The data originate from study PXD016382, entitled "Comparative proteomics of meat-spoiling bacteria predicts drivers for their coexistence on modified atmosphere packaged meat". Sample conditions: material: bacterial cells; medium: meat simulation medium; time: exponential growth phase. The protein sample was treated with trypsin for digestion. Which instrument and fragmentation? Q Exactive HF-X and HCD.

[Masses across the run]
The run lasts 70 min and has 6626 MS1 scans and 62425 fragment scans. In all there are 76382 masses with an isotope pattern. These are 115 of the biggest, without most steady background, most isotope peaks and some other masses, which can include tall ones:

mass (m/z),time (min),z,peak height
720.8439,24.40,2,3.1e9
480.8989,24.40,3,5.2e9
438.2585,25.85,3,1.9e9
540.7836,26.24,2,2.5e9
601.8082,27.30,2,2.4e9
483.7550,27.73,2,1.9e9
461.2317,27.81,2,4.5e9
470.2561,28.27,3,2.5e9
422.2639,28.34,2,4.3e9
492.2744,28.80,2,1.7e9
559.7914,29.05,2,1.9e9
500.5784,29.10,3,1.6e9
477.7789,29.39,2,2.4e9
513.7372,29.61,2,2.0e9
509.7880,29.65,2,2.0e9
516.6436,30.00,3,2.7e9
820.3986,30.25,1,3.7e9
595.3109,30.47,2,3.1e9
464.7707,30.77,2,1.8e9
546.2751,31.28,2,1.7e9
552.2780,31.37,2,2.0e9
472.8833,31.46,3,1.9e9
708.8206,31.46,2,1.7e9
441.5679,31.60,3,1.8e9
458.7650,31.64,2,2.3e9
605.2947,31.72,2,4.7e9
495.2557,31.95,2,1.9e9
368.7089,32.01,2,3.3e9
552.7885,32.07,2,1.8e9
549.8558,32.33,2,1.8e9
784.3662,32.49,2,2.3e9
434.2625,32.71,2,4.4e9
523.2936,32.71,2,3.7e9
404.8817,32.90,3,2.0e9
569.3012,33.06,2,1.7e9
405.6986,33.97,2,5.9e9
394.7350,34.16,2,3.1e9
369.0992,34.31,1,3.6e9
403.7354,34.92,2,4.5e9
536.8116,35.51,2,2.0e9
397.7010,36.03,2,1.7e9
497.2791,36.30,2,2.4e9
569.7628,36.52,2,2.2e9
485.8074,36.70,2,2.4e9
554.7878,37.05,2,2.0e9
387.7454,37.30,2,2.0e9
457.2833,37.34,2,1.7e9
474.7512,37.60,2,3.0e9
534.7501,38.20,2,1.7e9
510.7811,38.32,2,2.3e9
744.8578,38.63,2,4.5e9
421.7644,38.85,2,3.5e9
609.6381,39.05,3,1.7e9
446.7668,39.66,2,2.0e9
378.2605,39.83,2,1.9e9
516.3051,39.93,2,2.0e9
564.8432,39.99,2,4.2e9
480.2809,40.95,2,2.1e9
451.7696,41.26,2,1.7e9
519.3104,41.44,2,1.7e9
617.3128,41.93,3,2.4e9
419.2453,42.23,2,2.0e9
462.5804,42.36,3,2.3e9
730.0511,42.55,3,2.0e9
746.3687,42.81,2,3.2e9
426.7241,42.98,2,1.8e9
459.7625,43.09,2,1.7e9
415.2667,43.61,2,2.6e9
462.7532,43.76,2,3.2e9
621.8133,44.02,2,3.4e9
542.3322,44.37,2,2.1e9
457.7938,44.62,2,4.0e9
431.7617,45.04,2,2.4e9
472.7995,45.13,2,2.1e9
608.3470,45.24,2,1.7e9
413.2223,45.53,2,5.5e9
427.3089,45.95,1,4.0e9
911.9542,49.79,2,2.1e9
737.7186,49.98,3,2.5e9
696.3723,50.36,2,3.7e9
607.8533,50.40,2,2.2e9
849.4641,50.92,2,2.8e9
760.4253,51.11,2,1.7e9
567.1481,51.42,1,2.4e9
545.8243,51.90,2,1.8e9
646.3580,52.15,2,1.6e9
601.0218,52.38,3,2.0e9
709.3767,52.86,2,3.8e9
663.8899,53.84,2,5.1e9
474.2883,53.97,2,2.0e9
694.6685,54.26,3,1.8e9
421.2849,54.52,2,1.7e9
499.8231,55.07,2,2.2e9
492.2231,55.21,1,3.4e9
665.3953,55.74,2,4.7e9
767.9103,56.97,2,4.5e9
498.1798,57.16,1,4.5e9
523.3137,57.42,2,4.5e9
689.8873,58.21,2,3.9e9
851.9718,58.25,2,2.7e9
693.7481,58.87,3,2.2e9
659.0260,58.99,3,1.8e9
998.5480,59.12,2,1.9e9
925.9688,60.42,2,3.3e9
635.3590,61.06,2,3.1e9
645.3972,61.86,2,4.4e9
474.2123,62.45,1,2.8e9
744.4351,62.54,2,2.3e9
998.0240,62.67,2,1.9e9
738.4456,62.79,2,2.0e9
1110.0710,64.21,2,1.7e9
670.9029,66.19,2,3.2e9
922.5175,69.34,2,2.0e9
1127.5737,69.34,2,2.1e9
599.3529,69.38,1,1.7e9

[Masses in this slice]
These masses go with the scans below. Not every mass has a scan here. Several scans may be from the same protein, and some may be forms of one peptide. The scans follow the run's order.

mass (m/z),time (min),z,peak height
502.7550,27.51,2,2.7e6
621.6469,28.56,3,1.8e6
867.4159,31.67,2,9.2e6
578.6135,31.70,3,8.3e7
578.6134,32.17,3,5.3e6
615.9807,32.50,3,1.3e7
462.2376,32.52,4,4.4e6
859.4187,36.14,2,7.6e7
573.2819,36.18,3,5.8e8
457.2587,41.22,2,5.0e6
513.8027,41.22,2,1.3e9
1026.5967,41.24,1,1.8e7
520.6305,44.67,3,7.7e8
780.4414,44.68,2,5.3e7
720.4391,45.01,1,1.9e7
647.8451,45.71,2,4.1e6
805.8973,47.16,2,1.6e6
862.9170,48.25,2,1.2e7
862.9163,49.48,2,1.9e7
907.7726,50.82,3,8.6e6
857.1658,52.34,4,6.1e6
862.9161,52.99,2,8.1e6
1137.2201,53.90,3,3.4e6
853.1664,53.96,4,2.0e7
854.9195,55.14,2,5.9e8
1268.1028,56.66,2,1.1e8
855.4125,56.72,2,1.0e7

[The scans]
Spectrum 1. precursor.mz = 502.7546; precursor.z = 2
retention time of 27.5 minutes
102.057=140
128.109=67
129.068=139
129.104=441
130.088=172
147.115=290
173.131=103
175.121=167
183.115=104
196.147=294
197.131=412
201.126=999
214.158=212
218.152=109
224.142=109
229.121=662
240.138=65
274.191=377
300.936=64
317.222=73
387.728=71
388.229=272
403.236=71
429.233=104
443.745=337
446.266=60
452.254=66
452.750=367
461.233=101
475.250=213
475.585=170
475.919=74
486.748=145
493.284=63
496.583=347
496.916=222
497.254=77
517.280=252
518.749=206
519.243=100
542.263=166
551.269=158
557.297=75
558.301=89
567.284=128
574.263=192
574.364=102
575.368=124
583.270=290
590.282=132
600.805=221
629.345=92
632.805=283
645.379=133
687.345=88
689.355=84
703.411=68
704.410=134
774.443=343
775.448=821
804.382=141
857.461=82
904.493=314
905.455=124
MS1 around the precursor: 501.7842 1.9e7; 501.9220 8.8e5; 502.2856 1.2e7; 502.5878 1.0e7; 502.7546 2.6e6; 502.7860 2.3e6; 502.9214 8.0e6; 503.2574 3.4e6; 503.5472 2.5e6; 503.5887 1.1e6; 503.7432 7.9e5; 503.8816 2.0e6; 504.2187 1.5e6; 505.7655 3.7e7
Likeliest peptide: VTDVGGVDDK (prob. 80%) or something else (prob. 20%)
Source protein: BMP family protein (RAK27_06530, A0AAW9JUP6), if the peptide is right
Fragment matches:
- 147.115: y1
- 590.282: y6
- 689.355: y7
- 804.382: y8
- 201.126: b2
- 129.104: y1-H2O
- 130.088: y1-NH3
- 183.115: b2-H2O
- 173.131: a2

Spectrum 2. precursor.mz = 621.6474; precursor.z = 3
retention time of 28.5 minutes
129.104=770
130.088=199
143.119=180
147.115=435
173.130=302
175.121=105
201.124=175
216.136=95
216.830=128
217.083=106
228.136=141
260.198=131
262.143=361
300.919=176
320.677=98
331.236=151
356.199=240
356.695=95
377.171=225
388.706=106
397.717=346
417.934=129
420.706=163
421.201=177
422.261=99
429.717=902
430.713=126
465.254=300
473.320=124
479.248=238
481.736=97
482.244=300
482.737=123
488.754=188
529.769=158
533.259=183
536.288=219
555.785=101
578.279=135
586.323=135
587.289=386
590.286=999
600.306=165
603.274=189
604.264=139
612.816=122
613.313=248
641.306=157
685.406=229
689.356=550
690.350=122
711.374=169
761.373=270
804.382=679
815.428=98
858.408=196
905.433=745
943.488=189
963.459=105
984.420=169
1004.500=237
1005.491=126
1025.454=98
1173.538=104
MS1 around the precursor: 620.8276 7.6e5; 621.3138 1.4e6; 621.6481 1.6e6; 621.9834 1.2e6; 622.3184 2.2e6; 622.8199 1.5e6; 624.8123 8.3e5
Likeliest peptide: KTTHTAAM(ox)VTDVGGVDDK picked at isotope +1 (prob. 99%)
Source protein: BMP family protein (RAK27_06530, A0AAW9JUP6)
Fragment matches:
- 147.115: y1
- 262.143: y2
- 377.171: y3
- 533.259: y5
- 590.286: y6
- 689.356: y7
- 804.382: y8
- 905.433: y9
- 1004.500: y10
- 320.677: b6(2+)
- 711.374: b7
- 356.199: b7(2+)
- 858.408: b8
- 429.717: b8(2+)
- 479.248: b9(2+)
- 529.769: b10(2+)
- 587.289: b11(2+)
- 129.104: y1-H2O
- 130.088: y1-NH3
- 603.274: y12-NH3(2+)
- 420.706: b8-H2O(2+)
- 421.201: b8-NH3(2+)
- 578.279: b11-H2O(2+)
- 173.130: int. VT-CO
- 201.124: int. VT
- 217.083: int. TD

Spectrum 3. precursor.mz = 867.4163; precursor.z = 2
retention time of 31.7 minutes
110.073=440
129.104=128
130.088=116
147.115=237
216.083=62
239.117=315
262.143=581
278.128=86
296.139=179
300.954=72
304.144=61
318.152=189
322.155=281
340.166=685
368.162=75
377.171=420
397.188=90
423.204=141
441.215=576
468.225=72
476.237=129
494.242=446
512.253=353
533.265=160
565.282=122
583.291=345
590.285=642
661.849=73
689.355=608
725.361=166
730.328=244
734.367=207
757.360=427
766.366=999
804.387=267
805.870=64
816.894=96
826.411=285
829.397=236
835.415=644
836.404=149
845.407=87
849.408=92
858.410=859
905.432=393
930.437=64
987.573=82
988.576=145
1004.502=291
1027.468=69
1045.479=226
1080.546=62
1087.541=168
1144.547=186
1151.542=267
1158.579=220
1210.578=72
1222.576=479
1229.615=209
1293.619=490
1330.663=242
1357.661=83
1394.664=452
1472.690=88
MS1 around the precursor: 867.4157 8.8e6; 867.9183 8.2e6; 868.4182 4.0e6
Likeliest peptide: TTHTAAM(ox)VTDVGGVDDK (prob. 99%)
Source protein: BMP family protein (RAK27_06530, A0AAW9JUP6)
Fragment matches:
- 147.115: y1
- 262.143: y2
- 377.171: y3
- 476.237: y4
- 533.265: y5
- 590.285: y6
- 689.355: y7
- 804.387: y8
- 905.432: y9
- 1004.502: y10
- 1151.542: y11
- 1222.576: y12
- 1293.619: y13
- 1394.664: y14
- 766.366: y15(2+)
- 816.894: y16(2+)
- 340.166: b3
- 441.215: b4
- 512.253: b5
- 583.291: b6
- 730.328: b7
- 829.397: b8
- 1045.479: b10
- 1144.547: b11
- 1357.661: b14
- 1472.690: b15
- 129.104: y1-H2O
- 130.088: y1-NH3
- 1087.541: y11-CH4SO
- 1158.579: y12-CH4SO
- 1229.615: y13-CH4SO
- 1330.663: y14-CH4SO
- 734.367: y15-CH4SO(2+)
- 757.360: y15-H2O(2+)
- 322.155: b3-H2O
- 423.204: b4-H2O
- 494.242: b5-H2O
- 565.282: b6-H2O
- 1027.468: b10-H2O
- 1080.546: b11-CH4SO
- 835.415: precursor-CH4SO(2+)
- 858.410: precursor-H2O(2+)
- 239.117: int. TH
- 318.152: int. AM(ox)V
- 110.073: imm H

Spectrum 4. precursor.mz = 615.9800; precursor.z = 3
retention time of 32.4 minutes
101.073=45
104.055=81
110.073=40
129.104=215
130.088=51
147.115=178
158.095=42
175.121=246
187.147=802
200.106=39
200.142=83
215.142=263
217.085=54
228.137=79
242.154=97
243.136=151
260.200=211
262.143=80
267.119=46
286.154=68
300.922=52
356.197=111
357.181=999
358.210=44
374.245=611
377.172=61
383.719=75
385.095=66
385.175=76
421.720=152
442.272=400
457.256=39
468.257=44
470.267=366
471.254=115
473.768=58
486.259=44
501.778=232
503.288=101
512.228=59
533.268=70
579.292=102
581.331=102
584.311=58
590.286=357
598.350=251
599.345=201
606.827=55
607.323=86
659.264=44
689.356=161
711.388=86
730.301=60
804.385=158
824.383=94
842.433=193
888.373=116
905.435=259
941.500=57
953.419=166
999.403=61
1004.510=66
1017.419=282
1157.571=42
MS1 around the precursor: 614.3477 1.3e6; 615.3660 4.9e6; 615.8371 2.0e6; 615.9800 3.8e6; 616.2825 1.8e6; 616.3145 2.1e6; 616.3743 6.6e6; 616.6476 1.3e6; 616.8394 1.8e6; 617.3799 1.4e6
Against scan 3, this peptide measures about 112.10 Da heavier. Shared peaks include scan 3's y2, y3, y5, y6, y7, y8, y9 and y10. Moved by the same mass: that scan's b7 to 842.433 (b8 here), b8 to 941.500 (b9 here), b10 to 1157.571 (b11 here).
Likeliest peptide: KTTHTAAMVTDVGGVDDK (prob. 99%)
Source protein: BMP family protein (RAK27_06530, A0AAW9JUP6)
Fragment matches:
- 147.115: y1
- 262.143: y2
- 377.172: y3
- 533.268: y5
- 590.286: y6
- 689.356: y7
- 804.385: y8
- 905.435: y9
- 1004.510: y10
- 711.388: b7
- 356.197: b7(2+)
- 842.433: b8
- 421.720: b8(2+)
- 941.500: b9
- 471.254: b9(2+)
- 1157.571: b11
- 579.292: b11(2+)
- 129.104: y1-H2O
- 130.088: y1-NH3
- 104.055: imm M
- 110.073: imm H
Probably mixed in: TIEGTAM(ox)SMM(ox)K, charge 2, m/z 616.28; its peaks: b2 215.142, y4 512.228, y5 659.264, y6 730.301, y8 888.373, y9 1017.419

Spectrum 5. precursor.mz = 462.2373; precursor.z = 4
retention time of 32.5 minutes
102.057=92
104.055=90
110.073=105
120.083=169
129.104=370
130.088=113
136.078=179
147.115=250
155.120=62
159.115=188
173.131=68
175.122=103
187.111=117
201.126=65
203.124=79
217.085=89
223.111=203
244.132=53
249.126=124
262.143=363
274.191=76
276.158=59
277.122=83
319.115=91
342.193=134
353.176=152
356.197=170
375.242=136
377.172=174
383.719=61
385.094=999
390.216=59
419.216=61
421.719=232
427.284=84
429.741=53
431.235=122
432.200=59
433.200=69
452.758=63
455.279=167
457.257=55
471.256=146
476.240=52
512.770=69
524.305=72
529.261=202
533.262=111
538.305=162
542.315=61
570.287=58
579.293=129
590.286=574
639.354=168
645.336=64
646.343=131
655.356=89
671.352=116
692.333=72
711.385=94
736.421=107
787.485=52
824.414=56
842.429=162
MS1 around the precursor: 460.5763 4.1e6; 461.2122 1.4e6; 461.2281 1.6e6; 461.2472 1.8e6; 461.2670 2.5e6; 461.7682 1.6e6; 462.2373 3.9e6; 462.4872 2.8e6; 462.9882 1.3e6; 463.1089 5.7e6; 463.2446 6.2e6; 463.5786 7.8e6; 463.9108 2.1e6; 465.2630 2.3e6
Same neutral mass as scan 4, at another charge and at about the same time. Shared peaks include scan 4's b8(2+), b9(2+), b11(2+), y1, y2, y3, y5 and y6.
Likeliest peptide: KTTHTAAMVTDVGGVDDK (prob. 99%)
Source protein: BMP family protein (RAK27_06530, A0AAW9JUP6)
Fragment matches:
- 147.115: y1
- 262.143: y2
- 377.172: y3
- 476.240: y4
- 533.262: y5
- 590.286: y6
- 711.385: b7
- 356.197: b7(2+)
- 842.429: b8
- 421.719: b8(2+)
- 471.256: b9(2+)
- 579.293: b11(2+)
- 129.104: y1-H2O
- 130.088: y1-NH3
- 244.132: y2-H2O
- 671.352: y7-H2O
- 276.158: b5-H2O(2+)
- 824.414: b8-H2O
- 512.770: b10-H2O(2+)
- 570.287: b11-H2O(2+)
- 104.055: imm M
- 110.073: imm H

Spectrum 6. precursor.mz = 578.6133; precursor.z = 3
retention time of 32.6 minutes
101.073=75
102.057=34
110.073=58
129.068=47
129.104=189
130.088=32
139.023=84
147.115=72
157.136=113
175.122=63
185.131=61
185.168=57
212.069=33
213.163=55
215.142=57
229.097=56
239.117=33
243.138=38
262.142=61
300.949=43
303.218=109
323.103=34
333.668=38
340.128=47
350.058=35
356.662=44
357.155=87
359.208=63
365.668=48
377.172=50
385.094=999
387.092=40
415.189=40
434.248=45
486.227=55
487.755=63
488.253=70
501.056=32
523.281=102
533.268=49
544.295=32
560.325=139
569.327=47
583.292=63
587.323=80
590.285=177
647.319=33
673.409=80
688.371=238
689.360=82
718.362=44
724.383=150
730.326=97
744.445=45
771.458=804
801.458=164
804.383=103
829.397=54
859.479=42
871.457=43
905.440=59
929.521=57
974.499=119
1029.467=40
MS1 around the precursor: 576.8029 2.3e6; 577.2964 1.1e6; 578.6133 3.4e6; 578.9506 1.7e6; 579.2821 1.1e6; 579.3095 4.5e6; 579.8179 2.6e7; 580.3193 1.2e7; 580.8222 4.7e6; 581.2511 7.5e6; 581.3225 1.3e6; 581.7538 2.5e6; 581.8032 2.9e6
The same neutral mass as scan 3, in a different charge state. Shared peaks include scan 3's y1, y2, y3, y5, y6, y7, y8 and y9.
Likeliest peptide: TTHTAAM(ox)VTDVGGVDDK (prob. 90%)
Source protein: BMP family protein (RAK27_06530, A0AAW9JUP6)
Fragment matches:
- 147.115: y1
- 262.142: y2
- 377.172: y3
- 533.268: y5
- 590.285: y6
- 689.360: y7
- 804.383: y8
- 905.440: y9
- 647.319: y13(2+)
- 583.292: b6
- 730.326: b7
- 365.668: b7(2+)
- 829.397: b8
- 129.104: y1-H2O
- 130.088: y1-NH3
- 356.662: b7-H2O(2+)
- 110.073: imm H

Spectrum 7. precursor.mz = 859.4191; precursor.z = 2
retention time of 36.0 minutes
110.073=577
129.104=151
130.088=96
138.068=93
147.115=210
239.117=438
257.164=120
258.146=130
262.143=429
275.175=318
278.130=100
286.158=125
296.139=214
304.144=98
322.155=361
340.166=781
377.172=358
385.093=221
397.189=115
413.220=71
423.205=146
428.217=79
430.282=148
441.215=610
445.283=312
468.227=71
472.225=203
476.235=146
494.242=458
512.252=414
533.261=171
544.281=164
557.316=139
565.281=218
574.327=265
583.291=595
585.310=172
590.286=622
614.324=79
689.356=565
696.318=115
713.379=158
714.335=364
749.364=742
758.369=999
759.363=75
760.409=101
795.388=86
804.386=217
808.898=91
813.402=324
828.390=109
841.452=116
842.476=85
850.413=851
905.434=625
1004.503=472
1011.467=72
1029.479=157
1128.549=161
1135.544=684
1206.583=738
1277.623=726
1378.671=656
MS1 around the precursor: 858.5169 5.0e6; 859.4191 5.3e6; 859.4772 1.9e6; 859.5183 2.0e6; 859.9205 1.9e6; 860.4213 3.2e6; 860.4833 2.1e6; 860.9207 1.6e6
Compared with scan 3, the neutral mass is about 15.99 Da lighter. Recurring here: scan 3's y2, y3, y5, y6, y7, y8, y9 and y10. Moved by the same mass: scan 3's b7 to 714.335, b8 to 813.402, b10 to 1029.479, b11 to 1128.549, y11 to 1135.544.
Likeliest peptide: TTHTAAMVTDVGGVDDK (prob. 99%)
Source protein: BMP family protein (RAK27_06530, A0AAW9JUP6)
Fragment matches:
- 147.115: y1
- 262.143: y2
- 377.172: y3
- 533.261: y5
- 590.286: y6
- 689.356: y7
- 804.386: y8
- 905.434: y9
- 1004.503: y10
- 1135.544: y11
- 1206.583: y12
- 1277.623: y13
- 1378.671: y14
- 758.369: y15(2+)
- 808.898: y16(2+)
- 340.166: b3
- 441.215: b4
- 512.252: b5
- 583.291: b6
- 714.335: b7
- 813.402: b8
- 1029.479: b10
- 1128.549: b11
- 129.104: y1-H2O
- 130.088: y1-NH3
- 749.364: y15-H2O(2+)
- 322.155: b3-H2O
- 423.205: b4-H2O
- 494.242: b5-H2O
- 565.281: b6-H2O
- 696.318: b7-H2O
- 795.388: b8-H2O
- 1011.467: b10-H2O
- 413.220: a4
- 850.413: precursor-H2O(2+)
- 239.117: int. TH
- 110.073: imm H

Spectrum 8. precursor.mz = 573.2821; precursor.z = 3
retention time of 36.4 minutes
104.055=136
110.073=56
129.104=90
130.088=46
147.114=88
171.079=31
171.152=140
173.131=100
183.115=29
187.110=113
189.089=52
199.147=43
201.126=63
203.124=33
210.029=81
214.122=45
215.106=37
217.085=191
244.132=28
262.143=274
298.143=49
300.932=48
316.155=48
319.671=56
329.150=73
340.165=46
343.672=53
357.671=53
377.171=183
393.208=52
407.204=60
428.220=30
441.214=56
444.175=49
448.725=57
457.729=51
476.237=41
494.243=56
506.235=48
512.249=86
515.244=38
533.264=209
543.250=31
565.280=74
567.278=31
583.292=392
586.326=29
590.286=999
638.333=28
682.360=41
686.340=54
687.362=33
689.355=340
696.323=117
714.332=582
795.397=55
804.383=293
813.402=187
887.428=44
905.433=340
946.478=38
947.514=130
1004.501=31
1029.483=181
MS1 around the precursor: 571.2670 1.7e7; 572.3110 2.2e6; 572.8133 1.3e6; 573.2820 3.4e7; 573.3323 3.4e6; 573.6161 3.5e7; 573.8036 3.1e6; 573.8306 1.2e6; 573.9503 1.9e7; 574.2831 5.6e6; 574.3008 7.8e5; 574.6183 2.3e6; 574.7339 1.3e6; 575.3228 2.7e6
The same neutral mass as scan 7, at another charge and at about the same time. Shared peaks include scan 7's y2, y3, y5, y6, y7, y8, y9 and y10.
Likeliest peptide: TTHTAAMVTDVGGVDDK (prob. 99%)
Source protein: BMP family protein (RAK27_06530, A0AAW9JUP6)
Fragment matches:
- 147.114: y1
- 262.143: y2
- 377.171: y3
- 189.089: y3(2+)
- 476.237: y4
- 533.264: y5
- 590.286: y6
- 689.355: y7
- 804.383: y8
- 905.433: y9
- 1004.501: y10
- 340.165: b3
- 441.214: b4
- 512.249: b5
- 583.292: b6
- 714.332: b7
- 357.671: b7(2+)
- 813.402: b8
- 407.204: b8(2+)
- 457.729: b9(2+)
- 1029.483: b10
- 515.244: b10(2+)
- 129.104: y1-H2O
- 130.088: y1-NH3
- 244.132: y2-H2O
- 887.428: y9-H2O
- 494.243: b5-H2O
- 565.280: b6-H2O
- 696.323: b7-H2O
- 795.397: b8-H2O
- 448.725: b9-H2O(2+)
- 506.235: b10-H2O(2+)
- 686.340: a7
- 567.278: precursor-H2O(3+)
- 173.131: int. VT-CO
- 183.115: int. VT-H2O
- 187.110: int. DV-CO
- 201.126: int. VT
- 214.122: int. VGG
- 215.106: int. DV
- 217.085: int. TD
- 298.143: int. VTD-H2O
- 316.155: int. VTD
- 329.150: int. DVGG
- 104.055: imm M
- 110.073: imm H

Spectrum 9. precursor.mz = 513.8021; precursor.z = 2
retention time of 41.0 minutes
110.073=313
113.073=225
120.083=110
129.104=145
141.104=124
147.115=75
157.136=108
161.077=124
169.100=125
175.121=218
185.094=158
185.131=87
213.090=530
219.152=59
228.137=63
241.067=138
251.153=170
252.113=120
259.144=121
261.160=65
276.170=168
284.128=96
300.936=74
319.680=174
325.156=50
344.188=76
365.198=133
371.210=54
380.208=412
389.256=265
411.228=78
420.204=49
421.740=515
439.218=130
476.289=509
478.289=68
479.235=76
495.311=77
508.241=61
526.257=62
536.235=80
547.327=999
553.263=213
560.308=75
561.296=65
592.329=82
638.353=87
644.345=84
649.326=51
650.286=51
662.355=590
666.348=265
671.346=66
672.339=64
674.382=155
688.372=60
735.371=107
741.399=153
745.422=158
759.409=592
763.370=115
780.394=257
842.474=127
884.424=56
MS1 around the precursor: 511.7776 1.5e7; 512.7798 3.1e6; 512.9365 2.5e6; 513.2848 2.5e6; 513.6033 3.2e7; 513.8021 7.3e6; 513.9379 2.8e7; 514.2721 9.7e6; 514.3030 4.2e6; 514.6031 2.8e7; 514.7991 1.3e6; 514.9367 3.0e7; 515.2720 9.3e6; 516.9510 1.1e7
Likeliest peptide: IAPALEDVAK (prob. 90%)
Source protein: BMP family protein (RAK27_06530, A0AAW9JUP6)
Fragment matches:
- 147.115: y1
- 561.296: y5
- 674.382: y6
- 745.422: y7
- 842.474: y8
- 421.740: y8(2+)
- 185.131: b2
- 129.104: y1-H2O
- 157.136: a2

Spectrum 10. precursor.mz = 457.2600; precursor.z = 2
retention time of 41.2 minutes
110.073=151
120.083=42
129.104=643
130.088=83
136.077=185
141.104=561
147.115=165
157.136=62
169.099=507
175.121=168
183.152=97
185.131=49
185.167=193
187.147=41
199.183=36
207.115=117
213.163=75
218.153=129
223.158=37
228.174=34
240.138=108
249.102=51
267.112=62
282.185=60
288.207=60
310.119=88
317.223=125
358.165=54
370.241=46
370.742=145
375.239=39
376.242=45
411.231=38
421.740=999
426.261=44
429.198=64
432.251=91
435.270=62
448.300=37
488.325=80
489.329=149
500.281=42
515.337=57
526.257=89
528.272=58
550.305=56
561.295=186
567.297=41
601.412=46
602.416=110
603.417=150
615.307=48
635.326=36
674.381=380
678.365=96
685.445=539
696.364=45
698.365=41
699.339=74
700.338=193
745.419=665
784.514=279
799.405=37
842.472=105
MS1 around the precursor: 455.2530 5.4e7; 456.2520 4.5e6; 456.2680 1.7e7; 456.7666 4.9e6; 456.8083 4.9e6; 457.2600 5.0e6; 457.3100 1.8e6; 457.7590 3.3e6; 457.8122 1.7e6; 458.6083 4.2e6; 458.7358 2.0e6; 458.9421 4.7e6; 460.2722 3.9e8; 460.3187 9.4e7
Relative to scan 9, this peptide measures about 113.08 Da lighter. The two peak together, so the shorter may have broken off the longer in the ion source. Recurring here: that scan's y1, y5, y6, y7, y8 and y8(2+).
Likeliest peptide: APALEDVAK (prob. 99%)
Source protein: BMP family protein (RAK27_06530, A0AAW9JUP6)
Fragment matches:
- 147.115: y1
- 218.153: y2
- 317.223: y3
- 432.251: y4
- 561.295: y5
- 674.381: y6
- 745.419: y7
- 842.472: y8
- 421.740: y8(2+)
- 169.099: b2
- 240.138: b3
- 696.364: b7
- 129.104: y1-H2O
- 130.088: y1-NH3
- 141.104: a2
- 157.136: int. AL-CO
- 185.131: int. AL
- 282.185: int. PAL
- 358.165: int. LED
- 411.231: int. PALE
- 526.257: int. PALED

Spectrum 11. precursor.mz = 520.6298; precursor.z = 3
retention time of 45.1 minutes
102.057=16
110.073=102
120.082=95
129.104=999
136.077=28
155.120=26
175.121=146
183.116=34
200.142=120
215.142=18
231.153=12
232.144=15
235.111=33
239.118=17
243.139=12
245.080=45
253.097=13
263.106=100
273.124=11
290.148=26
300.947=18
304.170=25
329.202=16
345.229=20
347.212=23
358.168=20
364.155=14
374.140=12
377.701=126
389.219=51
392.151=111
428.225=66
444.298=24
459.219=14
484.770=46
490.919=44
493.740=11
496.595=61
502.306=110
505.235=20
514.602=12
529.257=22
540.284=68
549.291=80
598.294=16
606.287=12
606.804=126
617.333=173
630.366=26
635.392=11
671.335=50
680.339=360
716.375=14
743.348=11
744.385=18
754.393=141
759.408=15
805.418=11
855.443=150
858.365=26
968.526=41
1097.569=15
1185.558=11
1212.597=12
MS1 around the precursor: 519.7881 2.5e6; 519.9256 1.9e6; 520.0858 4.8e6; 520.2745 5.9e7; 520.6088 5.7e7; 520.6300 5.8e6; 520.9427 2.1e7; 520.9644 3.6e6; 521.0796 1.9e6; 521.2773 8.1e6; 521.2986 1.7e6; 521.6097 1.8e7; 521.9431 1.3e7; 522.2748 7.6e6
Likeliest peptide: KLGFIGGQEGEVIGR (prob. 90%)
Source protein: BMP family protein (RAK27_06530, A0AAW9JUP6)
Fragment matches:
- 175.121: y1
- 232.144: y2
- 345.229: y3
- 444.298: y4
- 630.366: y6
- 759.408: y7
- 1097.569: y11-NH3
- 549.291: y11-NH3(2+)
- 102.057: imm E
- 120.082: imm F
Probably mixed in: AKFDELTHDLVDR, charge 3, m/z 520.27; its peaks: b2 200.142, y2 290.148, b3 347.212, y3 389.219, y4 502.306, y5 617.333, y6 754.393, b7 805.418, y7 855.443, y8 968.526, y10 1212.597

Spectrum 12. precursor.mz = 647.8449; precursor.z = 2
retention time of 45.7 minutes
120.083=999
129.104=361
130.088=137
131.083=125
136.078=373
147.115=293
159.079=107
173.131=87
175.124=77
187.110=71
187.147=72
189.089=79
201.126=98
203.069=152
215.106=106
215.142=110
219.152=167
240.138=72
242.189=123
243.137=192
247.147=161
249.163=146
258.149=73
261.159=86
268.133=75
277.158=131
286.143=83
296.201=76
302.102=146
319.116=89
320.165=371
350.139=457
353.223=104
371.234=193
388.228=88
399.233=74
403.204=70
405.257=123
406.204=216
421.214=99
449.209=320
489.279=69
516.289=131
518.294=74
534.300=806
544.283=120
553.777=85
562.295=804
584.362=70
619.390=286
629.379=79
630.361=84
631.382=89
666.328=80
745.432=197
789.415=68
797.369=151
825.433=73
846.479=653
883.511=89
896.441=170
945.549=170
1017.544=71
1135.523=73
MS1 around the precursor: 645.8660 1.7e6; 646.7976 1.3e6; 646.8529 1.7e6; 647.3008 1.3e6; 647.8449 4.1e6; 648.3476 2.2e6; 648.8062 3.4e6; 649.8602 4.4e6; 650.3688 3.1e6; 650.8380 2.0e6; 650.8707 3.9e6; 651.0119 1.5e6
Likeliest peptide: SDFVTNLNSAVK (prob. 99%)
Source protein: BMP family protein (RAK27_06530, A0AAW9JUP6)
Fragment matches:
- 147.115: y1
- 631.382: y6
- 745.432: y7
- 846.479: y8
- 945.549: y9
- 203.069: b2
- 350.139: b3
- 449.209: b4
- 129.104: y1-H2O
- 130.088: y1-NH3
- 421.214: a4
- 240.138: int. SAV-H2O
- 258.149: int. SAV
- 120.083: imm F

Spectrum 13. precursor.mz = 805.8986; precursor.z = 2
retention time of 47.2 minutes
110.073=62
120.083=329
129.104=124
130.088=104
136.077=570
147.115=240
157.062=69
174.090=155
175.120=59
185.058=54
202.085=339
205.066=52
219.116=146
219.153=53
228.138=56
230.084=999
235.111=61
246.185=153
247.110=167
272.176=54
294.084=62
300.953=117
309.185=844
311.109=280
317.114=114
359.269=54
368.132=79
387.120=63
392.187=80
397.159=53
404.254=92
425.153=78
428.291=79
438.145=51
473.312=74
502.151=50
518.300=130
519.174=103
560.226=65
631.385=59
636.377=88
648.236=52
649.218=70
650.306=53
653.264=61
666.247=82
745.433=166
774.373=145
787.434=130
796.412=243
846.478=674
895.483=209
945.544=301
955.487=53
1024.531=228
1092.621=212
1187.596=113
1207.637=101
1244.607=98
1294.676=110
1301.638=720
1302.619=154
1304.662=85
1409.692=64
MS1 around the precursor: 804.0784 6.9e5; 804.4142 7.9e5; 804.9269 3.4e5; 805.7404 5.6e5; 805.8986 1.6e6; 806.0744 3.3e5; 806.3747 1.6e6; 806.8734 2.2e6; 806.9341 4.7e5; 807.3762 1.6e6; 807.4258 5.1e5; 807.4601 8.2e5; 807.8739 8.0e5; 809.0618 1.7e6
Relative to scan 12, this peptide measures about 316.11 Da heavier. The peaks in common include that scan's y1, y6, y7, y8 and y9. Shifted by that mass: scan 12's b2 to 519.174 (b5 here), b3 to 666.247 (b6 here).
Likeliest peptide: NSDSDFVTNLNSAVK (prob. 99%)
Source protein: BMP family protein (RAK27_06530, A0AAW9JUP6)
Fragment matches:
- 147.115: y1
- 246.185: y2
- 404.254: y4
- 518.300: y5
- 631.385: y6
- 745.433: y7
- 846.478: y8
- 945.544: y9
- 1092.621: y10
- 1207.637: y11
- 1294.676: y12
- 1409.692: y13
- 202.085: b2
- 317.114: b3
- 519.174: b5
- 666.247: b6
- 129.104: y1-H2O
- 130.088: y1-NH3
- 185.058: b2-NH3
- 387.120: b4-NH3
- 502.151: b5-NH3
- 648.236: b6-H2O
- 649.218: b6-NH3
- 174.090: a2
- 120.083: imm F

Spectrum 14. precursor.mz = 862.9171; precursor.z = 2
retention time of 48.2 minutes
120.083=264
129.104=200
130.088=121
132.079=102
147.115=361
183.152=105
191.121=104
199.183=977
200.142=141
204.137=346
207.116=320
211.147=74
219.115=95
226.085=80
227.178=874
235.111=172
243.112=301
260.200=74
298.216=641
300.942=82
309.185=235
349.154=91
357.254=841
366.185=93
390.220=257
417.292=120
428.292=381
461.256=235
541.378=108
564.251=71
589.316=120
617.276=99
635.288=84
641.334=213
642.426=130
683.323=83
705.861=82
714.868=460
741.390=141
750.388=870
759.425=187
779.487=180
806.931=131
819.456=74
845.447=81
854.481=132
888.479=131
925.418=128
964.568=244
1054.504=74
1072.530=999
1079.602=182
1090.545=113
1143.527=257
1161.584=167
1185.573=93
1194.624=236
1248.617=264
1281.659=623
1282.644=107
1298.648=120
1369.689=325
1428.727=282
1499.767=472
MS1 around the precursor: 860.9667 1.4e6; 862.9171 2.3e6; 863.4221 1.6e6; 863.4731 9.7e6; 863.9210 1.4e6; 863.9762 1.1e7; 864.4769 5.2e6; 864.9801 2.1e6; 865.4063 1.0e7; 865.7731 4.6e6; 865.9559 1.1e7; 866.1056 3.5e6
Likeliest peptide: SFNQSAW(ox)EGLQAWGK (prob. 75%) or something else (prob. 25%)
Source protein: BMP family protein (RAK27_06530, A0AAW9JUP6), if the peptide is right
Fragment matches:
- 147.115: y1
- 204.137: y2
- 390.220: y3
- 461.256: y4
- 589.316: y5
- 759.425: y7
- 1090.545: y9
- 1161.584: y10
- 1248.617: y11
- 235.111: b2
- 349.154: b3
- 564.251: b5
- 635.288: b6
- 129.104: y1-H2O
- 130.088: y1-NH3
- 1072.530: y9-H2O
- 617.276: b6-H2O
- 207.116: a2
- 120.083: imm F

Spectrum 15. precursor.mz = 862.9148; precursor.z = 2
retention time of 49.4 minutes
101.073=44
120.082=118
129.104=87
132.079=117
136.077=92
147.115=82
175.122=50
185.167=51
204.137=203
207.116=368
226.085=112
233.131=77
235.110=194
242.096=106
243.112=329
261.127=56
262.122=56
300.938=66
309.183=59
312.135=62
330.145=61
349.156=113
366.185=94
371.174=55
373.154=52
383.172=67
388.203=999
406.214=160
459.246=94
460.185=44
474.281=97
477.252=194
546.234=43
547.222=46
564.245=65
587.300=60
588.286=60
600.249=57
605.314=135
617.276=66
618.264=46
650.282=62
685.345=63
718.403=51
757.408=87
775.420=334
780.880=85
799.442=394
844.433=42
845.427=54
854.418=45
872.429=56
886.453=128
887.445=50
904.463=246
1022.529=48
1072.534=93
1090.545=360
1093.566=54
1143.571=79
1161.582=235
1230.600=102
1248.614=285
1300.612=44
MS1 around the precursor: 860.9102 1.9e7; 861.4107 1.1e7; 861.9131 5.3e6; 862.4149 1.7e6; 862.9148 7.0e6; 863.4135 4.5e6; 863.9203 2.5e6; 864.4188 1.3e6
Likeliest peptide: SFNQSAWEGLQAW(ox)GK (prob. 90%)
Source protein: BMP family protein (RAK27_06530, A0AAW9JUP6)
Fragment matches:
- 147.115: y1
- 204.137: y2
- 406.214: y3
- 477.252: y4
- 605.314: y5
- 718.403: y6
- 775.420: y7
- 904.463: y8
- 1090.545: y9
- 1161.582: y10
- 1248.614: y11
- 235.110: b2
- 349.156: b3
- 564.245: b5
- 129.104: y1-H2O
- 388.203: y3-H2O
- 588.286: y5-NH3
- 886.453: y8-H2O
- 887.445: y8-NH3
- 1072.534: y9-H2O
- 1143.571: y10-H2O
- 1230.600: y11-H2O
- 460.185: b4-NH3
- 546.234: b5-H2O
- 547.222: b5-NH3
- 617.276: b6-H2O
- 618.264: b6-NH3
- 207.116: a2
- 243.112: int. NQ
- 262.122: int. FN
- 312.135: int. NQS-H2O
- 330.145: int. NQS
- 373.154: int. WEG
- 101.073: imm Q
- 120.082: imm F

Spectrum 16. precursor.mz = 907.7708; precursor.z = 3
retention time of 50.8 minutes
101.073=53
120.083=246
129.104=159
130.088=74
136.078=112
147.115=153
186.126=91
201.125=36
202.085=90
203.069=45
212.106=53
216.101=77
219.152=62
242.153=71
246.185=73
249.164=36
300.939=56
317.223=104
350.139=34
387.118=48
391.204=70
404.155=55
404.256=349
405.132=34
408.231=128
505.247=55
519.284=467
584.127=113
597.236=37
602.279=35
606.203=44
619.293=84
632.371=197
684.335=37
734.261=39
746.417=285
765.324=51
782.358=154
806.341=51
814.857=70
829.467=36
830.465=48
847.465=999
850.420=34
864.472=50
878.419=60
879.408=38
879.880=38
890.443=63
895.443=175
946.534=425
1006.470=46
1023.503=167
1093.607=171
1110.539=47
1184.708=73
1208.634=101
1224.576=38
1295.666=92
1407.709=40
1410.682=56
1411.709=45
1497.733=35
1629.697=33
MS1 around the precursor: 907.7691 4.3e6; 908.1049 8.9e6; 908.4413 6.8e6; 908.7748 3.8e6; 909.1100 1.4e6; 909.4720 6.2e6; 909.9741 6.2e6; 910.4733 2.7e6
Compared with scan 13, the neutral mass is about 1110.51 Da heavier. The peaks in common include scan 13's y1, y2 and y4.
Likeliest peptide: GKDGFNYLQSNSDSDFVTNLN(deam)SAVK (prob. 99%)
Source protein: BMP family protein (RAK27_06530, A0AAW9JUP6)
Fragment matches:
- 147.115: y1
- 246.185: y2
- 317.223: y3
- 404.256: y4
- 519.284: y5
- 632.371: y6
- 746.417: y7
- 847.465: y8
- 946.534: y9
- 1093.607: y10
- 1208.634: y11
- 1295.666: y12
- 1497.733: y14
- 186.126: b2
- 505.247: b5
- 619.293: b6
- 782.358: b7
- 895.443: b8
- 1023.503: b9
- 1110.539: b10
- 1224.576: b11
- 814.857: b15(2+)
- 129.104: y1-H2O
- 130.088: y1-NH3
- 765.324: b7-NH3
- 878.419: b8-NH3
- 1006.470: b9-NH3
- 806.341: b15-NH3(2+)
- 879.880: b16-NH3(2+)
- 201.125: int. VT
- 202.085: int. SN
- 203.069: int. SD
- 216.101: int. QS
- 242.153: int. LQ
- 350.139: int. SDF
- 391.204: int. NYL
- 405.132: int. SDSD
- 101.073: imm Q
- 120.083: imm F
- 136.078: imm Y

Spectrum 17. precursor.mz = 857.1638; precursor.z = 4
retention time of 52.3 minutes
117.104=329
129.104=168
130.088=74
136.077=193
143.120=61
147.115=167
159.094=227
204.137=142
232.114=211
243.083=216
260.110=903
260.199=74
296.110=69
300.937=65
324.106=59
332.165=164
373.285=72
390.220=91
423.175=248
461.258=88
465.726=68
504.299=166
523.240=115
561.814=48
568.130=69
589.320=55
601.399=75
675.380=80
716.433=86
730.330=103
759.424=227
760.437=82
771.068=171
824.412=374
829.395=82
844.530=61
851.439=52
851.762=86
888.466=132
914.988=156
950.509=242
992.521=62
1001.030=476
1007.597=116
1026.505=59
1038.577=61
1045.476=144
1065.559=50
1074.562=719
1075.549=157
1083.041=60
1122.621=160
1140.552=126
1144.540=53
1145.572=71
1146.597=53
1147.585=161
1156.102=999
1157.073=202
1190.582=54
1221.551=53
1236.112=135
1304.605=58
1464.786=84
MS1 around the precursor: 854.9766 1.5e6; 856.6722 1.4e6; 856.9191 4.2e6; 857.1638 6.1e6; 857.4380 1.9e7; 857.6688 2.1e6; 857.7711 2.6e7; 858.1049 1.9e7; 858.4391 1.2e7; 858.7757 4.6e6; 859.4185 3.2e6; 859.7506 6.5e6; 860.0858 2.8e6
Likeliest peptide: TTHTAAM(ox)VTDVGGVDDKSFNQSAWEGLQAWGK picked at isotope +2 (prob. 70%) or TTHTAAM(ox)VTDVGGVDDKSFN(deam)QSAWEGLQAWGK picked at isotope +1 (prob. 15%) or something else (prob. 15%)
Source protein: BMP family protein (RAK27_06530, A0AAW9JUP6)
Fragment matches for the leading candidate:
- 147.115: y1
- 204.137: y2
- 390.220: y3
- 461.258: y4
- 589.320: y5
- 759.424: y7
- 888.466: y8
- 1074.562: y9
- 1145.572: y10
- 1140.552: y21(2+)
- 730.330: b7
- 829.395: b8
- 465.726: b9(2+)
- 1045.476: b10
- 523.240: b10(2+)
- 1144.540: b11
- 129.104: y1-H2O
- 130.088: y1-NH3
- 159.094: imm W

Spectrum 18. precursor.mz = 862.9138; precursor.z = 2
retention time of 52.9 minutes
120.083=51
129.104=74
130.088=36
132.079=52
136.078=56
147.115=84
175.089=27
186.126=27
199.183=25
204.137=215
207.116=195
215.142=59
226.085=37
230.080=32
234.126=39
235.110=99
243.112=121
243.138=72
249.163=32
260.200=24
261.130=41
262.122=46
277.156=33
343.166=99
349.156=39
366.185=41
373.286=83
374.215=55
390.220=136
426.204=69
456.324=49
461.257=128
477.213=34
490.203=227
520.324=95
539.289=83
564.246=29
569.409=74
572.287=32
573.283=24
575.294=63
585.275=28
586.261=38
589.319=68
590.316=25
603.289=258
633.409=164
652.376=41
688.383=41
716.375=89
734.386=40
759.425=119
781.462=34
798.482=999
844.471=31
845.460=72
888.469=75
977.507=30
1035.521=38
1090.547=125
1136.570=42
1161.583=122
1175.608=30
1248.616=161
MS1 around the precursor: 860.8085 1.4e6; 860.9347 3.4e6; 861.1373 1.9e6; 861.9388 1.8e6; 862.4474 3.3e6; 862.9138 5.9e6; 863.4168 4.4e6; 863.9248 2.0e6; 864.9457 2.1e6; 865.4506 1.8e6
The same precursor as scan 15, but 4 min later. A modification may sit on another residue here, which would move the fragments between the two sites. The peaks in common include scan 15's b2, b3, b5, y1, y2, y9, y10 and y11.
Likeliest peptide: SFNQSAW(ox)EGLQAWGK (prob. 90%)
Source protein: BMP family protein (RAK27_06530, A0AAW9JUP6)
Fragment matches:
- 147.115: y1
- 204.137: y2
- 390.220: y3
- 461.257: y4
- 589.319: y5
- 759.425: y7
- 888.469: y8
- 1090.547: y9
- 1161.583: y10
- 1248.616: y11
- 235.110: b2
- 349.156: b3
- 477.213: b4
- 564.246: b5
- 129.104: y1-H2O
- 130.088: y1-NH3
- 186.126: y2-H2O
- 572.287: y5-NH3
- 207.116: a2
- 490.203: int. SAW(ox)E
- 120.083: imm F

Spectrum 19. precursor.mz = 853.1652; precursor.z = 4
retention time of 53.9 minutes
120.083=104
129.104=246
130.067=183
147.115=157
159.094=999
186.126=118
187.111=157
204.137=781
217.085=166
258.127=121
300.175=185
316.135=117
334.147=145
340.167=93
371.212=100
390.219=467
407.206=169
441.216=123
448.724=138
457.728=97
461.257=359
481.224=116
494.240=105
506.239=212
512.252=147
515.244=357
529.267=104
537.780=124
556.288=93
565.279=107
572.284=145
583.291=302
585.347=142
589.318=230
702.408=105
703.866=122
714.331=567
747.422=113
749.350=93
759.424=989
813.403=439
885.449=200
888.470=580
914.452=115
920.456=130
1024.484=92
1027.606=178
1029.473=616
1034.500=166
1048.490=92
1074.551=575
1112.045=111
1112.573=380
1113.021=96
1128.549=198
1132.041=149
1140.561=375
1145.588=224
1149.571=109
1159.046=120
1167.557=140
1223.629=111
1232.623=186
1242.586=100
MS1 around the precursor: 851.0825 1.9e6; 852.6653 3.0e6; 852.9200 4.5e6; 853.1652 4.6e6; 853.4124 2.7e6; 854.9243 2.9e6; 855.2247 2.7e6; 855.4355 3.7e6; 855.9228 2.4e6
Likeliest peptide: TTHTAAMVTDVGGVDDKSFNQSAWEGLQAWGK picked at isotope +2 (prob. 99%)
Source protein: BMP family protein (RAK27_06530, A0AAW9JUP6)
Fragment matches:
- 147.115: y1
- 204.137: y2
- 390.219: y3
- 461.257: y4
- 589.318: y5
- 702.408: y6
- 759.424: y7
- 888.470: y8
- 1074.551: y9
- 537.780: y9(2+)
- 1145.588: y10
- 1232.623: y11
- 1112.045: y20(2+)
- 1140.561: y21(2+)
- 340.167: b3
- 441.216: b4
- 512.252: b5
- 583.291: b6
- 714.331: b7
- 813.403: b8
- 407.206: b8(2+)
- 914.452: b9
- 457.728: b9(2+)
- 1029.473: b10
- 515.244: b10(2+)
- 1128.549: b11
- 1242.586: b13
- 1024.484: b20(2+)
- 1132.041: b22(2+)
- 1167.557: b23(2+)
- 129.104: y1-H2O
- 186.126: y2-H2O
- 187.111: y2-NH3
- 529.267: y9-NH3(2+)
- 494.240: b5-H2O
- 565.279: b6-H2O
- 448.724: b9-H2O(2+)
- 506.239: b10-H2O(2+)
- 1159.046: b23-NH3(2+)
- 217.085: int. TD
- 258.127: int. AW
- 316.135: int. WE
- 120.083: imm F
- 159.094: imm W

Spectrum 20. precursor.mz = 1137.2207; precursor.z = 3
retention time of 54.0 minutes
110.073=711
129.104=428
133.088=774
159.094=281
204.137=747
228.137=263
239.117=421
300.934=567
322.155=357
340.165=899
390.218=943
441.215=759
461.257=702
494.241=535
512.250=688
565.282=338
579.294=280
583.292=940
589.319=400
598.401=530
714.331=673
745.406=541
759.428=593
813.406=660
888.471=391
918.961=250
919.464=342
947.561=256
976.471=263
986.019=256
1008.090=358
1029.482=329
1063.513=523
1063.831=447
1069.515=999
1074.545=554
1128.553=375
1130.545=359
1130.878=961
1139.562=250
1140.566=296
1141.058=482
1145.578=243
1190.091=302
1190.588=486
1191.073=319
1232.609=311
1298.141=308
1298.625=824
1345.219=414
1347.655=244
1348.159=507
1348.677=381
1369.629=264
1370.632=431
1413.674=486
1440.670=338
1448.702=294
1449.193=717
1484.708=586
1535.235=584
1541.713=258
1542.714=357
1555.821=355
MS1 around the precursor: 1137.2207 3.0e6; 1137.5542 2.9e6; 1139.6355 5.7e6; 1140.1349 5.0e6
Likeliest peptide: TTHTAAMVTDVGGVDDKSFNQSAWEGLQAWGK picked at isotope +2 (prob. 80%) or TTHTAAMVTDVGGVDDKSFN(deam)QSAWEGLQAWGK picked at isotope +1 (prob. 15%)
Source protein: BMP family protein (RAK27_06530, A0AAW9JUP6)
Fragment matches for the leading candidate:
- 204.137: y2
- 390.218: y3
- 461.257: y4
- 589.319: y5
- 759.428: y7
- 888.471: y8
- 1074.545: y9
- 1145.578: y10
- 1232.609: y11
- 918.961: y16(2+)
- 976.471: y17(2+)
- 1140.566: y21(2+)
- 1190.091: y22(2+)
- 1298.141: y24(2+)
- 1347.655: y25(2+)
- 1448.702: y27(2+)
- 340.165: b3
- 441.215: b4
- 512.250: b5
- 583.292: b6
- 714.331: b7
- 813.406: b8
- 1029.482: b10
- 1128.553: b11
- 129.104: y1-H2O
- 322.155: b3-H2O
- 494.241: b5-H2O
- 565.282: b6-H2O
- 1130.545: precursor-H2O(3+)
- 1130.878: precursor-NH3(3+)
- 239.117: int. TH
- 110.073: imm H
- 159.094: imm W
- 919.464: y16(2+) isotope
- 1141.058: y21(2+) isotope
- 1190.588: y22(2+) isotope
- 1348.159: y25(2+) isotope
- 1449.193: y27(2+) isotope

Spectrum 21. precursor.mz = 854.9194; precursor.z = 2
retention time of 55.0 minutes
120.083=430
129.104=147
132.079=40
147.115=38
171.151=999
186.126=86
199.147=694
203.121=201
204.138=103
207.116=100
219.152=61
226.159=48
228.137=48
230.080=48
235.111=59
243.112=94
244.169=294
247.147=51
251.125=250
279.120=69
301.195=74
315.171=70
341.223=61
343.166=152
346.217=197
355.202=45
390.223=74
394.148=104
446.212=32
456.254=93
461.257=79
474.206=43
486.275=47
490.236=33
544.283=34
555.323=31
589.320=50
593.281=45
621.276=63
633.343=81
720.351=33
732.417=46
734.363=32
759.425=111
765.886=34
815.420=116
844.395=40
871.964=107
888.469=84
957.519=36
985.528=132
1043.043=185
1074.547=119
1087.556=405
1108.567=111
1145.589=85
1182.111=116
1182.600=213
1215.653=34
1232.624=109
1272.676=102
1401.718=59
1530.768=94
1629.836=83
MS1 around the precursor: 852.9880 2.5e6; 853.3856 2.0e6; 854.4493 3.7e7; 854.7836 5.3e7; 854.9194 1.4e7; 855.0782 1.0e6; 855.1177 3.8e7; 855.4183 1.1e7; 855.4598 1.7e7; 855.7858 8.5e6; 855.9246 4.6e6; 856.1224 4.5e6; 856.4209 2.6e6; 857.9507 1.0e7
Relative to scan 18, this peptide measures about 15.99 Da lighter. The peaks in common include that scan's b2, y1, y2, y3, y4, y5, y7 and y8. Shifted by that mass: scan 18's y9 to 1074.547, y10 to 1145.589, y11 to 1232.624.
Likeliest peptide: SFNQSAWEGLQAWGK (prob. 99%)
Source protein: BMP family protein (RAK27_06530, A0AAW9JUP6)
Fragment matches:
- 147.115: y1
- 204.138: y2
- 390.223: y3
- 461.257: y4
- 589.320: y5
- 759.425: y7
- 888.469: y8
- 1074.547: y9
- 1145.589: y10
- 1232.624: y11
- 235.111: b2
- 129.104: y1-H2O
- 186.126: y2-H2O
- 207.116: a2
- 120.083: imm F
Probably mixed in: VVFMDGGLIVEEGKPEEVFNQPK, charge 3, m/z 854.45; its peaks: b2 199.147, y2 244.169, b3 346.217, y4 486.275, y5 633.343, y6 732.417, y9 1087.556, y10 1215.653, y11 1272.676, y12 1401.718, y13 1530.768, y14 1629.836

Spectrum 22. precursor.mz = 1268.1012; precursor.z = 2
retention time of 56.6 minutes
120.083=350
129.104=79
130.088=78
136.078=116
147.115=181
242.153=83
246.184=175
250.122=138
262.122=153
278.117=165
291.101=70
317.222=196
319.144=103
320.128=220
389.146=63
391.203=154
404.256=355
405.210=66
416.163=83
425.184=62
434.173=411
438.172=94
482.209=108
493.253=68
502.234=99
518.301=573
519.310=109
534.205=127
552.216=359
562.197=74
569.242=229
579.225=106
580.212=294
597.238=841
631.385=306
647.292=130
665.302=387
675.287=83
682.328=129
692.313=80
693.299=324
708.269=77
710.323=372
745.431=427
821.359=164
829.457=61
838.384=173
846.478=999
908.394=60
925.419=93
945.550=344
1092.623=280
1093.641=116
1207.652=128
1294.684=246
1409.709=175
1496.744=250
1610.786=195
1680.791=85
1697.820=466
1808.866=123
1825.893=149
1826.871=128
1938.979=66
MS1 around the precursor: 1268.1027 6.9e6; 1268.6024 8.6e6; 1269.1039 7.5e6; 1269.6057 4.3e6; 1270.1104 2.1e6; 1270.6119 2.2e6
Compared with scan 13, the neutral mass is about 924.41 Da heavier. Shared peaks include that scan's y6, y7, y8, y9, y10, y11, y12 and y13.
Likeliest peptide: DGFNYLQSNSDSDFVTNLNSAVK (prob. 99%)
Source protein: BMP family protein (RAK27_06530, A0AAW9JUP6)
Fragment matches:
- 147.115: y1
- 246.184: y2
- 317.222: y3
- 404.256: y4
- 518.301: y5
- 631.385: y6
- 745.431: y7
- 846.478: y8
- 945.550: y9
- 1092.623: y10
- 1207.652: y11
- 1294.684: y12
- 1409.709: y13
- 1496.744: y14
- 1610.786: y15
- 1697.820: y16
- 1825.893: y17
- 1938.979: y18
- 320.128: b3
- 434.173: b4
- 597.238: b5
- 710.323: b6
- 838.384: b7
- 925.419: b8
- 129.104: y1-H2O
- 130.088: y1-NH3
- 829.457: y8-NH3
- 1680.791: y16-NH3
- 1808.866: y17-NH3
- 416.163: b4-H2O
- 579.225: b5-H2O
- 580.212: b5-NH3
- 692.313: b6-H2O
- 693.299: b6-NH3
- 821.359: b7-NH3
- 908.394: b8-NH3
- 569.242: a5
- 682.328: a6
- 242.153: int. LQ
- 250.122: int. NY-CO
- 262.122: int. FN
- 278.117: int. NY
- 319.144: int. GFN
- 391.203: int. NYL
- 425.184: int. FNY
- 482.209: int. GFNY
- 120.083: imm F
- 136.078: imm Y

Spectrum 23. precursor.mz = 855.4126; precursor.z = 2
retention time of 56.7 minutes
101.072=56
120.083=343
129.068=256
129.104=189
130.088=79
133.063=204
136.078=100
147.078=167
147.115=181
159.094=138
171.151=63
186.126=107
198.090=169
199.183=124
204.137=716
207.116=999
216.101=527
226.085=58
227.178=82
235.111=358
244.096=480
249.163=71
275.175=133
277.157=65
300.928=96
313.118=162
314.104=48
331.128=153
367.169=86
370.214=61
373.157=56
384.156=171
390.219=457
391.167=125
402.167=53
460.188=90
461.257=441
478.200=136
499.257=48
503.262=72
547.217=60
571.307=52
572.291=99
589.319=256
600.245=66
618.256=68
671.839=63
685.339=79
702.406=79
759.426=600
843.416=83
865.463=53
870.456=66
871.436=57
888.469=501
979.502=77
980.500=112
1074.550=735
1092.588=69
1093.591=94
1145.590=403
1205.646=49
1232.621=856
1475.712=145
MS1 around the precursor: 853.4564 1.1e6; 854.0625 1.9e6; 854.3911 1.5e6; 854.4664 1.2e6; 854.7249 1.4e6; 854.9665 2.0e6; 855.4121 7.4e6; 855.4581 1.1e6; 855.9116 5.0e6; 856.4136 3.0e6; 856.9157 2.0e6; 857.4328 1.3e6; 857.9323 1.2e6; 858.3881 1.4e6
Against scan 21, the neutral mass is about 0.99 Da heavier. Recurring here: that scan's y3, y4, y5, y7, y8, y9, y10 and y11.
Likeliest peptide: SFN(deam)QSAWEGLQAWGK (prob. 95%) or SFNQ(deam)SAWEGLQAWGK (prob. 5%)
Source protein: BMP family protein (RAK27_06530, A0AAW9JUP6)
Fragment matches for the leading candidate:
- 147.115: y1
- 204.137: y2
- 390.219: y3
- 461.257: y4
- 589.319: y5
- 702.406: y6
- 759.426: y7
- 888.469: y8
- 1074.550: y9
- 1145.590: y10
- 1232.621: y11
- 1475.712: y13
- 235.111: b2
- 478.200: b4
- 129.104: y1-H2O
- 130.088: y1-NH3
- 186.126: y2-H2O
- 572.291: y5-NH3
- 870.456: y8-H2O
- 871.436: y8-NH3
- 671.839: y12-H2O(2+)
- 460.188: b4-H2O
- 547.217: b5-H2O
- 618.256: b6-H2O
- 207.116: a2
- 198.090: int. QS-H2O
- 216.101: int. QS
- 244.096: int. N(deam)Q
- 313.118: int. N(deam)QS-H2O
- 331.128: int. N(deam)QS
- 370.214: int. GLQA
- 373.157: int. WEG
- 391.167: int. FN(deam)Q
- 402.167: int. N(deam)QSA
- 101.072: imm Q
- 120.083: imm F
- 159.094: imm W

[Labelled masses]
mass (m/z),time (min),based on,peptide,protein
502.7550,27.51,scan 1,VTDVGGVDDK (uncertain),"BMP family protein (A0AAW9JUP6), if the peptide is right"
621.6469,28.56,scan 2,KTTHTAAM(ox)VTDVGGVDDK picked at isotope +1,BMP family protein (A0AAW9JUP6)
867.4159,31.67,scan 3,TTHTAAM(ox)VTDVGGVDDK,BMP family protein (A0AAW9JUP6)
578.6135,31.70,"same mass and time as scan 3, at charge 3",TTHTAAM(ox)VTDVGGVDDK,BMP family protein (A0AAW9JUP6)
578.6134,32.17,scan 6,TTHTAAM(ox)VTDVGGVDDK,BMP family protein (A0AAW9JUP6)
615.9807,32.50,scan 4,KTTHTAAMVTDVGGVDDK,BMP family protein (A0AAW9JUP6)
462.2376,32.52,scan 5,KTTHTAAMVTDVGGVDDK,BMP family protein (A0AAW9JUP6)
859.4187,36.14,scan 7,TTHTAAMVTDVGGVDDK,BMP family protein (A0AAW9JUP6)
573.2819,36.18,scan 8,TTHTAAMVTDVGGVDDK,BMP family protein (A0AAW9JUP6)
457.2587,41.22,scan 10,APALEDVAK,BMP family protein (A0AAW9JUP6)
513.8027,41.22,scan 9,IAPALEDVAK,BMP family protein (A0AAW9JUP6)
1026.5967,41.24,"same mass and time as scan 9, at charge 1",IAPALEDVAK,BMP family protein (A0AAW9JUP6)
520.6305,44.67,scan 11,KLGFIGGQEGEVIGR,BMP family protein (A0AAW9JUP6)
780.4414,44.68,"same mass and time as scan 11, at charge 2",KLGFIGGQEGEVIGR,BMP family protein (A0AAW9JUP6)
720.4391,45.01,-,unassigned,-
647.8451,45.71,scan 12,SDFVTNLNSAVK,BMP family protein (A0AAW9JUP6)
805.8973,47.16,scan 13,NSDSDFVTNLNSAVK,BMP family protein (A0AAW9JUP6)
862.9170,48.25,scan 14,SFNQSAW(ox)EGLQAWGK (uncertain),"BMP family protein (A0AAW9JUP6), if the peptide is right"
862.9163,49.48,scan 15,SFNQSAWEGLQAW(ox)GK,BMP family protein (A0AAW9JUP6)
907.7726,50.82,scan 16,GKDGFNYLQSNSDSDFVTNLN(deam)SAVK,BMP family protein (A0AAW9JUP6)
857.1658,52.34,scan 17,TTHTAAM(ox)VTDVGGVDDKSFNQSAWEGLQAWGK picked at isotope +2 (uncertain),BMP family protein (A0AAW9JUP6)
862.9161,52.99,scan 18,SFNQSAW(ox)EGLQAWGK,BMP family protein (A0AAW9JUP6)
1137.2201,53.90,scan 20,TTHTAAMVTDVGGVDDKSFNQSAWEGLQAWGK picked at isotope +2 (uncertain),BMP family protein (A0AAW9JUP6)
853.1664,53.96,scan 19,TTHTAAMVTDVGGVDDKSFNQSAWEGLQAWGK picked at isotope +2,BMP family protein (A0AAW9JUP6)
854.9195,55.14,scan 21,SFNQSAWEGLQAWGK,BMP family protein (A0AAW9JUP6)
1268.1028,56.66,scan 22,DGFNYLQSNSDSDFVTNLNSAVK,BMP family protein (A0AAW9JUP6)
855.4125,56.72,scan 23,SFN(deam)QSAWEGLQAWGK (site uncertain),BMP family protein (A0AAW9JUP6)

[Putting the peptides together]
- Scans 2, 3, 4, 5, 6, 7, 8, 9, 10, 11, 12, 13, 15, 16, 17, 18, 19, 20, 21, 22 and 23: 11 peptides of BMP family protein (RAK27_06530, A0AAW9JUP6). These scans cover residues 39-71, 78-102, 115-124 and 169-183 of its 350 residues. Scans 1 and 14 may belong here too.